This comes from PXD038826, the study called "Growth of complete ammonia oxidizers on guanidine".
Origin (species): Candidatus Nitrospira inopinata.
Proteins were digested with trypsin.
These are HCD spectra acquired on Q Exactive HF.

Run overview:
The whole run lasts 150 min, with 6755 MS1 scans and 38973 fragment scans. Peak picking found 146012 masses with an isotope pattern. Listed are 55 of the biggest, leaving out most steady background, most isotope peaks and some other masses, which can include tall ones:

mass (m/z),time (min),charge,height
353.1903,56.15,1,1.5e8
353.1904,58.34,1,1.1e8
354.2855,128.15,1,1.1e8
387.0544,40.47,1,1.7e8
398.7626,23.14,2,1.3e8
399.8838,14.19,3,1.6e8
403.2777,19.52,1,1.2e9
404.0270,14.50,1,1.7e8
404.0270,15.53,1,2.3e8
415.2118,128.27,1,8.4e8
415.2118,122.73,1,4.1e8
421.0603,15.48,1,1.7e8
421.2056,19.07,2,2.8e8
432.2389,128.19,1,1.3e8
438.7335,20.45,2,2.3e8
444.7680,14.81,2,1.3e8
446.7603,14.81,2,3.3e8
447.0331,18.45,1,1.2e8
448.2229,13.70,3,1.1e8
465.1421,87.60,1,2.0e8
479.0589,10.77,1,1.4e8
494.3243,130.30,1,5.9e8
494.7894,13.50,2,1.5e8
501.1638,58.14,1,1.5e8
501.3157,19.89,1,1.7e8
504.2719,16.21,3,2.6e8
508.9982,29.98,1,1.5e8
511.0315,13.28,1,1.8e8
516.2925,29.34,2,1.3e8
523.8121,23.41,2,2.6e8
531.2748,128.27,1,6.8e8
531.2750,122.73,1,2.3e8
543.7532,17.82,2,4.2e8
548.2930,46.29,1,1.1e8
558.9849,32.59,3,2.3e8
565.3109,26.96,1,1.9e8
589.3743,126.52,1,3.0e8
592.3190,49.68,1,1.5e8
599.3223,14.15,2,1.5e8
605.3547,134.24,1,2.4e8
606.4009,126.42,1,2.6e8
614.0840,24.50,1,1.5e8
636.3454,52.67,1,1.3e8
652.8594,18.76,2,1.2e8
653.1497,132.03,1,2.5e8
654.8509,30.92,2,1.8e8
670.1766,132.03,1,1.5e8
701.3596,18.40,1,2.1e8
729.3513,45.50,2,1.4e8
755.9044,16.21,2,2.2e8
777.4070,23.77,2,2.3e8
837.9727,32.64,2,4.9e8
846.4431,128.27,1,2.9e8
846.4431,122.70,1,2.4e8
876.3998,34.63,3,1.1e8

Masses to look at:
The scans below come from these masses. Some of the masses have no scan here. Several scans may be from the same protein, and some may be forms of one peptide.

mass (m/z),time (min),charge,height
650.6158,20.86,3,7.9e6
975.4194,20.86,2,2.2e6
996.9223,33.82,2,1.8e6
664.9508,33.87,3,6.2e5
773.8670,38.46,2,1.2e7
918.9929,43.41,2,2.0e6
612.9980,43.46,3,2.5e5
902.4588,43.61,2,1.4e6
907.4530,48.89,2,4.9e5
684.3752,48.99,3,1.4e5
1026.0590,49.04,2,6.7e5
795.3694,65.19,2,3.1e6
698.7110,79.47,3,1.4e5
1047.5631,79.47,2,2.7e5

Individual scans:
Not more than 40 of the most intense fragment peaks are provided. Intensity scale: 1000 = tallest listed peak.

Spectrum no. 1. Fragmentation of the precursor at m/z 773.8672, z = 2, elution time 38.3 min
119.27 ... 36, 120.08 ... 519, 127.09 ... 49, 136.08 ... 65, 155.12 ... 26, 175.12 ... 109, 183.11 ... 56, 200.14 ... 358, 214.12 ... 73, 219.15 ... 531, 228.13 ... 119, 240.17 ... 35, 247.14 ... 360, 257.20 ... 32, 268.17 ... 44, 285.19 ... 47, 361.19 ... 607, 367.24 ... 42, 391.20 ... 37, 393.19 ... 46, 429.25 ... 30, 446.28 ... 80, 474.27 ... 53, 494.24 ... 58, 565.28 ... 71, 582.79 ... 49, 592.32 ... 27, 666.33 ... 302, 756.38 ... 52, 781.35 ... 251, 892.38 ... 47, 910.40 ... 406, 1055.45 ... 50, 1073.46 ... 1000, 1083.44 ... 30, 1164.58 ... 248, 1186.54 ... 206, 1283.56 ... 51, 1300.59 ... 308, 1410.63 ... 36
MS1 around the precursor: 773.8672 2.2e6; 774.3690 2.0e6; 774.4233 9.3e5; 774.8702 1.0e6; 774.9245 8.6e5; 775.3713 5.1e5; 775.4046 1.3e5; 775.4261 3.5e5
Candidate: FVNIYEDTATSMR
Conf.: 0.99
Fragment ions: imm(F) = 120.08, imm(Y) = 136.08, y(1) = 175.12, internal NI-CO = 200.14, internal VN = 214.12, a(2) = 219.15, internal NI = 228.13, b(2) = 247.14, b(3) = 361.19, internal NIY = 391.20, y(3) = 393.19, a(4) = 446.28, b(4) = 474.27, y(4) = 494.24, y(5) = 565.28, y(6) = 666.33, y(7) = 781.35, y(8)-H2O = 892.38, y(8) = 910.40, y(9)-H2O = 1055.45, y(9) = 1073.46, y(10) = 1186.54, y(11)-NH3 = 1283.56, y(11) = 1300.59

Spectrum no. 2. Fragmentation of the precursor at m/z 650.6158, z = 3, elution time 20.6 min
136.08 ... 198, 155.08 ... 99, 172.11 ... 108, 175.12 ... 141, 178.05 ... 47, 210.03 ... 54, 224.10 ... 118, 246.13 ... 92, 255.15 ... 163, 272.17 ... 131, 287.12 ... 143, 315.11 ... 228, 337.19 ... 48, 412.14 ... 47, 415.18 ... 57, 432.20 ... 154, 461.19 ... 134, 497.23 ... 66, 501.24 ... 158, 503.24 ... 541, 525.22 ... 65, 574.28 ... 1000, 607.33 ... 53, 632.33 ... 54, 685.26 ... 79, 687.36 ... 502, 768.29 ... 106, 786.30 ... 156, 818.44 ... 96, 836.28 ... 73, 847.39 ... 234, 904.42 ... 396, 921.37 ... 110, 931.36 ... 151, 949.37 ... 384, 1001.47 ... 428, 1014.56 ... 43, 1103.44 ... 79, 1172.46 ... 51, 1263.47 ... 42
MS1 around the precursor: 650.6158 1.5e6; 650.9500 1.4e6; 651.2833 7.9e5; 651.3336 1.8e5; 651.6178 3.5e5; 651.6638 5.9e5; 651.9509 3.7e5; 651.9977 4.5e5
Candidate: IC[Carbamidomethyl]NHC[Carbamidomethyl]TYPGC[Carbamidomethyl]LAAC[Carbamidomethyl]PR
Conf.: 0.99
Fragment ions: imm(Y) = 136.08, internal PG = 155.08, y(1) = 175.12, a(2) = 246.13, y(2)-NH3 = 255.15, y(2) = 272.17, internal PGC[Carbamidomethyl] = 315.11, internal C[Carbamidomethyl]NH = 412.14, y(3)-NH3 = 415.18, y(3) = 432.20, a(4) = 497.23, y(9)++ = 501.24, y(4) = 503.24, b(4) = 525.22, y(5) = 574.28, b(5) = 685.26, y(6) = 687.36, b(6)-H2O = 768.29, b(6) = 786.30, y(7) = 847.39, y(8) = 904.42, a(7) = 921.37, b(7)-H2O = 931.36, b(7) = 949.37, y(9) = 1001.47, b(9) = 1103.44, b(10) = 1263.47

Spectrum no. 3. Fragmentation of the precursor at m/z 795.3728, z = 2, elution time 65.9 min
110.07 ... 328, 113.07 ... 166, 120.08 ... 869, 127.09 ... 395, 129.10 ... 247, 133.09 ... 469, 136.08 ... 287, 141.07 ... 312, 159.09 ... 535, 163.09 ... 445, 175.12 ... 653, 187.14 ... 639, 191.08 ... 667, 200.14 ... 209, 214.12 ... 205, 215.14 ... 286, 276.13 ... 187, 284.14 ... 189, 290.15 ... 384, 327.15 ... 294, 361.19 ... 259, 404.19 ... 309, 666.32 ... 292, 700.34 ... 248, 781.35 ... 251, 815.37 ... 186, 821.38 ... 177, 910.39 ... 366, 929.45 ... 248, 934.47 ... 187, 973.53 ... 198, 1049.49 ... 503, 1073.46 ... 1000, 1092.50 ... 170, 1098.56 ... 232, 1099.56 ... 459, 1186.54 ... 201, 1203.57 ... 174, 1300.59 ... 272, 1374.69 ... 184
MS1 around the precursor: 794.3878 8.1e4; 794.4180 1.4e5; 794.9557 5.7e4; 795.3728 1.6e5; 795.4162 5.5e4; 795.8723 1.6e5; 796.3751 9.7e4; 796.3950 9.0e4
Relative to scan 1, this peptide measures about 43.01 Da heavier. Shared peaks include that scan's y(1), y(6), y(7), y(8), y(9), y(10) and y(11). Moved by the same mass: scan 1's b(2) to 290.15, b(3) to 404.19.
Candidate: [Carbamyl]-FVNIYEDTATSMR
Conf.: 0.85
Fragment ions: imm(F) = 120.08, imm(Y) = 136.08, a(1) = 163.09, y(1) = 175.12, b(1) = 191.08, internal VN = 214.12, b(2) = 290.15, b(3) = 404.19, y(6) = 666.32, y(7) = 781.35, y(8) = 910.39, y(9) = 1073.46, y(10) = 1186.54, y(11) = 1300.59

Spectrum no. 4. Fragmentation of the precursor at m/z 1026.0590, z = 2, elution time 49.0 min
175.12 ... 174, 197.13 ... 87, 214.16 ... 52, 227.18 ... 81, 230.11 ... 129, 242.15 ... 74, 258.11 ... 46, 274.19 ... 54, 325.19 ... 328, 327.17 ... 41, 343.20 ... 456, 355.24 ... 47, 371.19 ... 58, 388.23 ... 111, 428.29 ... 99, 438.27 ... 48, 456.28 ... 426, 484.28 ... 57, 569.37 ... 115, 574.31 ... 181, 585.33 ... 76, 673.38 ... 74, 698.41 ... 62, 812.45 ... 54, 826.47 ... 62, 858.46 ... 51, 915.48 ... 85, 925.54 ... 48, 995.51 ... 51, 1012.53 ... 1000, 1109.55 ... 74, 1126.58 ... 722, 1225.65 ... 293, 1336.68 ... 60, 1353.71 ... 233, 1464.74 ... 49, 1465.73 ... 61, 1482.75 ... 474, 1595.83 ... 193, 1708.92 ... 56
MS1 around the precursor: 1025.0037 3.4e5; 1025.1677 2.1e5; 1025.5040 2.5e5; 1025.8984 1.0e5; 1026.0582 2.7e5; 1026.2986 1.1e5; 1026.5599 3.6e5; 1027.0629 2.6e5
Candidate: ITQLIEQVNPGGQVWNVR
Conf.: 0.99
Fragment ions: y(1) = 175.12, b(2)-H2O = 197.13, internal QL-CO = 214.16, internal LI = 227.18, internal TQ = 230.11, internal QL = 242.15, internal EQ = 258.11, y(2) = 274.19, b(3)-H2O = 325.19, b(3) = 343.20, internal QLI = 355.24, internal IEQ = 371.19, y(3) = 388.23, a(4) = 428.29, b(4)-H2O = 438.27, b(4) = 456.28, internal QLIE = 484.28, b(5) = 569.37, y(4) = 574.31, y(5) = 673.38, b(6) = 698.41, b(7) = 826.47, y(7) = 858.46, y(8) = 915.48, b(8) = 925.54, y(9)-NH3 = 995.51, y(9) = 1012.53, y(10)-NH3 = 1109.55, y(10) = 1126.58, y(11) = 1225.65, y(12)-NH3 = 1336.68, y(12) = 1353.71, y(13)-H2O = 1464.74, y(13)-NH3 = 1465.73, y(13) = 1482.75, y(14) = 1595.83, y(15) = 1708.92

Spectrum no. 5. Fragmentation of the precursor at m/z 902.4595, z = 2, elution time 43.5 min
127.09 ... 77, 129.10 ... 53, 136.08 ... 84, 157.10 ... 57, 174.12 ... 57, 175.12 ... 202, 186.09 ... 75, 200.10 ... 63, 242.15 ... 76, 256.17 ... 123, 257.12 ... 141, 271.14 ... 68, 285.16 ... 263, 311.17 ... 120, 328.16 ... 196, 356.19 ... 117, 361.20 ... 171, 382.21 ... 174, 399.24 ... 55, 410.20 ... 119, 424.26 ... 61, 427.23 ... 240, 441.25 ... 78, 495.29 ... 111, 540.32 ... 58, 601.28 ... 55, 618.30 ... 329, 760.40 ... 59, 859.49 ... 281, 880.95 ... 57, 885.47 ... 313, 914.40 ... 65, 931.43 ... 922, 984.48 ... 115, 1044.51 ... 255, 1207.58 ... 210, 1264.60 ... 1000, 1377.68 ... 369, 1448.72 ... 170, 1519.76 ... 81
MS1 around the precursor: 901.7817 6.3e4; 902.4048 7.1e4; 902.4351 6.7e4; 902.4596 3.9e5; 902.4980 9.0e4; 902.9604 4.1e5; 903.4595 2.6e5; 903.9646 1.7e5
Candidate: VGQAAIGYIPTDQEWR
Conf.: 0.99
Fragment ions: a(2) = 129.10, imm(Y) = 136.08, b(2) = 157.10, y(1) = 175.12, internal GQ = 186.09, internal QA = 200.10, internal AIG = 242.15, internal AAI = 256.17, internal GQA = 257.12, internal QAA = 271.14, b(3) = 285.16, internal GQAA = 328.16, b(4) = 356.19, y(2) = 361.20, a(5) = 399.24, b(5)-NH3 = 410.20, b(5) = 427.23, b(6) = 540.32, y(4) = 618.30, b(8) = 760.40, y(7)-NH3 = 914.40, y(7) = 931.43, y(8) = 1044.51, y(9) = 1207.58, y(10) = 1264.60, y(11) = 1377.68, y(12) = 1448.72, y(13) = 1519.76

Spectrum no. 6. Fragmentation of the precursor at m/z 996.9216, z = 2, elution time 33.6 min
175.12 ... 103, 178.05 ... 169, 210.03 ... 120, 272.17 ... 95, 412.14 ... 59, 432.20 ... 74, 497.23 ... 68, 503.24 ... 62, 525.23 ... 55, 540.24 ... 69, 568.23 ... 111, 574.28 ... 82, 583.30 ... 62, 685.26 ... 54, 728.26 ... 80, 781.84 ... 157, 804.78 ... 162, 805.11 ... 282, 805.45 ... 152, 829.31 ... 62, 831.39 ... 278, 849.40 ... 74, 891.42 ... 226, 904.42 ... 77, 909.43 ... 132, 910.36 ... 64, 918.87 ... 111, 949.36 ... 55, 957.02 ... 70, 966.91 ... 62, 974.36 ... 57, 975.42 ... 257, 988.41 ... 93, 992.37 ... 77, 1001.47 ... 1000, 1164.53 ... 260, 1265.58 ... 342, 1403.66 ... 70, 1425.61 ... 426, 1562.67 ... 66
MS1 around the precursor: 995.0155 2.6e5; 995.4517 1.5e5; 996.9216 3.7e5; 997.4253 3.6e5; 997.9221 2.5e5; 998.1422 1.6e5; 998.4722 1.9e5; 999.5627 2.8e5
Against scan 2, this peptide measures about 43.00 Da heavier. The peaks in common include scan 2's y(1), y(2), y(3), y(4), y(5), y(8) and y(9). Moved by the same mass: that scan's b(4) to 568.23, b(5) to 728.26, b(6) to 829.31, b(7) to 992.37.
Candidate: [Carbamyl]-IC[Carbamidomethyl]NHC[Carbamidomethyl]TYPGC[Carbamidomethyl]LAAC[Carbamidomethyl]PR
Conf.: 0.85
Fragment ions: y(1) = 175.12, y(2) = 272.17, internal C[Carbamidomethyl]NH = 412.14, y(3) = 432.20, y(4) = 503.24, a(4) = 540.24, b(4) = 568.23, y(5) = 574.28, b(5) = 728.26, y(13)++ = 781.84, b(6) = 829.31, y(8) = 904.42, y(15)-NH3++ = 910.36, y(15)++ = 918.87, b(7)-H2O = 974.36, p-NH3++ = 988.41, b(7) = 992.37, y(9) = 1001.47, y(10) = 1164.53, y(11) = 1265.58, y(12) = 1425.61, y(13) = 1562.67

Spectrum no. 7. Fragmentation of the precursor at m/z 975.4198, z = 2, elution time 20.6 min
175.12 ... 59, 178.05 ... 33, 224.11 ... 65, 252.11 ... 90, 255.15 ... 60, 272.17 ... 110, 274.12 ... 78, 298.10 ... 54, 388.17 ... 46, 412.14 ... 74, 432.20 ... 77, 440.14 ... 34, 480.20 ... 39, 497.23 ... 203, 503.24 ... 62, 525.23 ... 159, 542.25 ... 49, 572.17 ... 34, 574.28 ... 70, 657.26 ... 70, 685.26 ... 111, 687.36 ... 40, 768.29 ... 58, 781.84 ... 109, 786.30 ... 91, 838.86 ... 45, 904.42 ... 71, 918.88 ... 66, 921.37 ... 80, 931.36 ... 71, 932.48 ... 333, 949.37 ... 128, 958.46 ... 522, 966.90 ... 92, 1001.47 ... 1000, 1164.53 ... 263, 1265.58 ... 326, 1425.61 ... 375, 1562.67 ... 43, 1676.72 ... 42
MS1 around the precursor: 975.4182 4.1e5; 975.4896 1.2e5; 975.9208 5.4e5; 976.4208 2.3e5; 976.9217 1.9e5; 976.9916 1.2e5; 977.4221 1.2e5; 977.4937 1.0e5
The same neutral mass as scan 2, in a different charge state and at about the same time. The peaks in common include that scan's b(7), y(1), y(2), y(3), y(4), y(5), y(6) and y(9).
Candidate: IC[Carbamidomethyl]NHC[Carbamidomethyl]TYPGC[Carbamidomethyl]LAAC[Carbamidomethyl]PR
Conf.: 0.99
Fragment ions: y(1) = 175.12, internal NH-CO = 224.11, internal NH = 252.11, y(2)-NH3 = 255.15, y(2) = 272.17, b(2) = 274.12, internal HC[Carbamidomethyl] = 298.10, b(3) = 388.17, internal C[Carbamidomethyl]NH = 412.14, y(3) = 432.20, a(4) = 497.23, y(4) = 503.24, b(4) = 525.23, internal C[Carbamidomethyl]NHC[Carbamidomethyl] = 572.17, y(5) = 574.28, a(5) = 657.26, b(5) = 685.26, y(6) = 687.36, b(6)-H2O = 768.29, y(13)++ = 781.84, b(6) = 786.30, y(14)++ = 838.86, y(15)++ = 918.88, a(7) = 921.37, b(7)-H2O = 931.36, b(7) = 949.37, p-NH3++ = 966.90, y(9) = 1001.47, y(10) = 1164.53, y(11) = 1265.58, y(12) = 1425.61, y(13) = 1562.67, y(14) = 1676.72

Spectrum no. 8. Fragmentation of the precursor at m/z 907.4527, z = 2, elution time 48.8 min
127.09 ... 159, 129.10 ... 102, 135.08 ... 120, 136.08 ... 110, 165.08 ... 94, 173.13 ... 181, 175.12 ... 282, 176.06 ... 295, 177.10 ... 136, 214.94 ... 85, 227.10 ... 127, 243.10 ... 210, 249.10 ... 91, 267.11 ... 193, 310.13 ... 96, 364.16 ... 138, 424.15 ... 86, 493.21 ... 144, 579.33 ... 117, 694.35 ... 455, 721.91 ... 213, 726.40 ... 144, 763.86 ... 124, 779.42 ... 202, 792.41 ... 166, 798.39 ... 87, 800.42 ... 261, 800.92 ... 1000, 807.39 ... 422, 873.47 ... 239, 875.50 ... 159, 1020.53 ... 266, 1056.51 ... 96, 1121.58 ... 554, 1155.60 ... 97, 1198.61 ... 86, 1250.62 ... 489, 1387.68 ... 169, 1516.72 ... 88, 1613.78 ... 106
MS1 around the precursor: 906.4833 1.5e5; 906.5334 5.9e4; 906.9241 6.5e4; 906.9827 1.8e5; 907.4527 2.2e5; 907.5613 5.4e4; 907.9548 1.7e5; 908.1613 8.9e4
Candidate: SLPEHETFFFYLQR
Conf.: 0.99
Fragment ions: imm(Y) = 136.08, a(2) = 173.13, y(1) = 175.12, internal PE = 227.10, internal EH-H2O = 249.10, internal EH = 267.11, internal PEH = 364.16, internal PEHE = 493.21, y(4) = 579.33, y(10)++ = 694.35, y(5) = 726.40, y(12)-H2O++ = 798.39, y(12)++ = 807.39, y(6) = 873.47, y(7) = 1020.53, y(8) = 1121.58, y(9) = 1250.62, y(10) = 1387.68, y(11) = 1516.72, y(12) = 1613.78

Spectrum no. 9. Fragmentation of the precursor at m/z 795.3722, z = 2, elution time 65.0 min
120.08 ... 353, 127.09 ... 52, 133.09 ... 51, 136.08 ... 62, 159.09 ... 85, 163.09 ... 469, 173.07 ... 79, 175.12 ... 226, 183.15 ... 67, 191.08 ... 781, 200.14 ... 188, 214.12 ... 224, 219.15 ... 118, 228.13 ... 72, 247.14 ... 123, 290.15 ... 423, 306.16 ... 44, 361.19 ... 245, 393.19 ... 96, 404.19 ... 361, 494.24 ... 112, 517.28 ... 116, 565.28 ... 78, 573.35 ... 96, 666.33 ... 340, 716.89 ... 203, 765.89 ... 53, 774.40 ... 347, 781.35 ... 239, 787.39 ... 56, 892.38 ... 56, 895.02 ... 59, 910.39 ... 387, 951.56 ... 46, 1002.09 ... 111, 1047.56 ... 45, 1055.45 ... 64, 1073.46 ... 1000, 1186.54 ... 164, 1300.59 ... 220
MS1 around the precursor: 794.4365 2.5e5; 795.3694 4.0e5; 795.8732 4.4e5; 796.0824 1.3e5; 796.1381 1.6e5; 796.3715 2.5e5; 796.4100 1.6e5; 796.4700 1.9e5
The same precursor as scan 3. The peaks in common include that scan's b(3), y(1), y(6), y(7), y(8), y(9), y(10) and y(11).
Candidate: [Carbamyl]-FVNIYEDTATSMR
Conf.: 0.90
Fragment ions: imm(F) = 120.08, imm(Y) = 136.08, a(1) = 163.09, y(1) = 175.12, b(1) = 191.08, internal NI-CO = 200.14, internal VN = 214.12, internal NI = 228.13, b(2) = 290.15, y(2) = 306.16, y(3) = 393.19, b(3) = 404.19, y(4) = 494.24, b(4) = 517.28, y(5) = 565.28, y(6) = 666.33, y(7) = 781.35, y(8)-H2O = 892.38, y(8) = 910.39, y(9)-H2O = 1055.45, y(9) = 1073.46, y(10) = 1186.54, y(11) = 1300.59

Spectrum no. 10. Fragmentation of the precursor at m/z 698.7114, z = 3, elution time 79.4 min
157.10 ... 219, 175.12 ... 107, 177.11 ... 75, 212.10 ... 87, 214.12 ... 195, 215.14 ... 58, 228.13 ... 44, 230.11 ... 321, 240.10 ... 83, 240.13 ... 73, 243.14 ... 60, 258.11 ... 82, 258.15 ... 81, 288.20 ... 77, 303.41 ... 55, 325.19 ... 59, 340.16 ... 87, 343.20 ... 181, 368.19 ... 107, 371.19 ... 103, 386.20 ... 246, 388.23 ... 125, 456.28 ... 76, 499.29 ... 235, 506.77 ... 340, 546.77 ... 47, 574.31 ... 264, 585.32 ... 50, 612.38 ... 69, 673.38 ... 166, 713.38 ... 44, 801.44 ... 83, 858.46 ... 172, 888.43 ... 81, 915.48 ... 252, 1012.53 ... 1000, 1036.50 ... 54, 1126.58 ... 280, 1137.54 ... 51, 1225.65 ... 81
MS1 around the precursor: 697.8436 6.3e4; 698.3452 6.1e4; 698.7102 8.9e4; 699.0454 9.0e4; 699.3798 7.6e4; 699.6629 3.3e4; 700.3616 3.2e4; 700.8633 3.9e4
Compared with scan 4, this peptide measures about 43.01 Da heavier. Shared peaks include scan 4's y(3), y(4), y(5), y(7), y(8), y(9), y(10) and y(11). Moved by the same mass: scan 4's b(3) to 386.20, b(4) to 499.29, b(5) to 612.38.
Candidate: [Carbamyl]-ITQLIEQVNPGGQVWNVR
Conf.: 0.90
Fragment ions: b(1) = 157.10, y(1) = 175.12, internal NP = 212.10, internal VN = 214.12, internal IE-CO = 215.14, internal QV = 228.13, internal TQ = 230.11, internal EQ-H2O = 240.10, b(2)-H2O = 240.13, internal IE = 243.14, internal EQ = 258.11, b(2) = 258.15, internal TQL-H2O = 325.19, internal PGGQ = 340.16, internal TQL = 343.20, b(3)-H2O = 368.19, internal IEQ = 371.19, b(3) = 386.20, y(3) = 388.23, internal TQLI = 456.28, b(4) = 499.29, y(9)++ = 506.77, y(4) = 574.31, b(5) = 612.38, y(5) = 673.38, y(6) = 801.44, y(7) = 858.46, y(8) = 915.48, y(9) = 1012.53, y(10) = 1126.58, y(11) = 1225.65

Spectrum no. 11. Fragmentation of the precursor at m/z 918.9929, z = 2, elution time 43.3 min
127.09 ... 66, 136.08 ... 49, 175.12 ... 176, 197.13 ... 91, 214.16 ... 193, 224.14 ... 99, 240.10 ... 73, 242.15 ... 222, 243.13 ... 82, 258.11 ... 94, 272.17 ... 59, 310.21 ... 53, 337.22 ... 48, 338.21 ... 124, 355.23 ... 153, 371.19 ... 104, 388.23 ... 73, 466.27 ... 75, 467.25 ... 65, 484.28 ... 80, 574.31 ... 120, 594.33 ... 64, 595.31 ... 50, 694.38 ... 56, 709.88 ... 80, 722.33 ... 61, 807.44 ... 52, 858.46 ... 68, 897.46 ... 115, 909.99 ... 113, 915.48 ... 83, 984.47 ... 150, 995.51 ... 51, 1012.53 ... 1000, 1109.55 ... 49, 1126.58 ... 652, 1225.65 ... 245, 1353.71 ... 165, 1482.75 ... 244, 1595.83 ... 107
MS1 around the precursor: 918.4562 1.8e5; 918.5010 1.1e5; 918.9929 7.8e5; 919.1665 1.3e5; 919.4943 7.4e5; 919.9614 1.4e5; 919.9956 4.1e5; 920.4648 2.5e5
Compared with scan 4, the neutral mass is about 214.13 Da lighter. Shared peaks include scan 4's y(7), y(8), y(9), y(10), y(11), y(12), y(13) and y(14). Shifted by that mass: that scan's b(4) to 242.15 (b(2) here), b(5) to 355.23 (b(3) here), b(6) to 484.28 (b(4) here).
Candidate: QLIEQVNPGGQVWNVR
Conf.: 0.99
Fragment ions: y(1) = 175.12, a(2) = 214.16, b(2)-H2O = 224.14, internal EQ-H2O = 240.10, b(2) = 242.15, internal IE = 243.13, internal EQ = 258.11, b(3)-H2O = 337.22, b(3)-NH3 = 338.21, b(3) = 355.23, internal IEQ = 371.19, y(3) = 388.23, b(4)-H2O = 466.27, b(4)-NH3 = 467.25, b(4) = 484.28, y(4) = 574.31, b(5)-H2O = 594.33, b(5)-NH3 = 595.31, b(6)-NH3 = 694.38, b(7)-H2O = 807.44, y(7) = 858.46, p-H2O++ = 909.99, y(8) = 915.48, y(9)-NH3 = 995.51, y(9) = 1012.53, y(10)-NH3 = 1109.55, y(10) = 1126.58, y(11) = 1225.65, y(12) = 1353.71, y(13) = 1482.75, y(14) = 1595.83

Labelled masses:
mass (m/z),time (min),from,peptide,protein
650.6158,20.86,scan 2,IC[Carbamidomethyl]NHC[Carbamidomethyl]TYPGC[Carbamidomethyl]LAAC[Carbamidomethyl]PR,nxrB
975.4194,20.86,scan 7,IC[Carbamidomethyl]NHC[Carbamidomethyl]TYPGC[Carbamidomethyl]LAAC[Carbamidomethyl]PR,nxrB
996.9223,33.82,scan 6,[Carbamyl]-IC[Carbamidomethyl]NHC[Carbamidomethyl]TYPGC[Carbamidomethyl]LAAC[Carbamidomethyl]PR,nxrB
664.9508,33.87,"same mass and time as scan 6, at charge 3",[Carbamyl]-IC[Carbamidomethyl]NHC[Carbamidomethyl]TYPGC[Carbamidomethyl]LAAC[Carbamidomethyl]PR,nxrB
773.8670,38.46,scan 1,FVNIYEDTATSMR,nxrB
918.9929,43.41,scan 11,QLIEQVNPGGQVWNVR,nxrB
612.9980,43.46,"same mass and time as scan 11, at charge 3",QLIEQVNPGGQVWNVR,nxrB
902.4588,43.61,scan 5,VGQAAIGYIPTDQEWR,nxrB
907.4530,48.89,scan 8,SLPEHETFFFYLQR,nxrB
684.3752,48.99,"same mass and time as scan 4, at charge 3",ITQLIEQVNPGGQVWNVR,nxrB
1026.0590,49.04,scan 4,ITQLIEQVNPGGQVWNVR,nxrB
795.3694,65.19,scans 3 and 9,[Carbamyl]-FVNIYEDTATSMR,nxrB
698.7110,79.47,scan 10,[Carbamyl]-ITQLIEQVNPGGQVWNVR,nxrB
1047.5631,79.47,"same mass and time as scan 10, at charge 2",[Carbamyl]-ITQLIEQVNPGGQVWNVR,nxrB

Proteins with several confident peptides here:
- Scans 1, 2, 3, 4, 5, 6, 7, 8, 9, 10 and 11: 6 peptides of Nitrate oxidoreductase, beta subunit (nxrB, A0A0S4KR75, Candidatus Nitrospira). These scans cover residues 79-96, 120-148 and 171-200 of its 429 residues.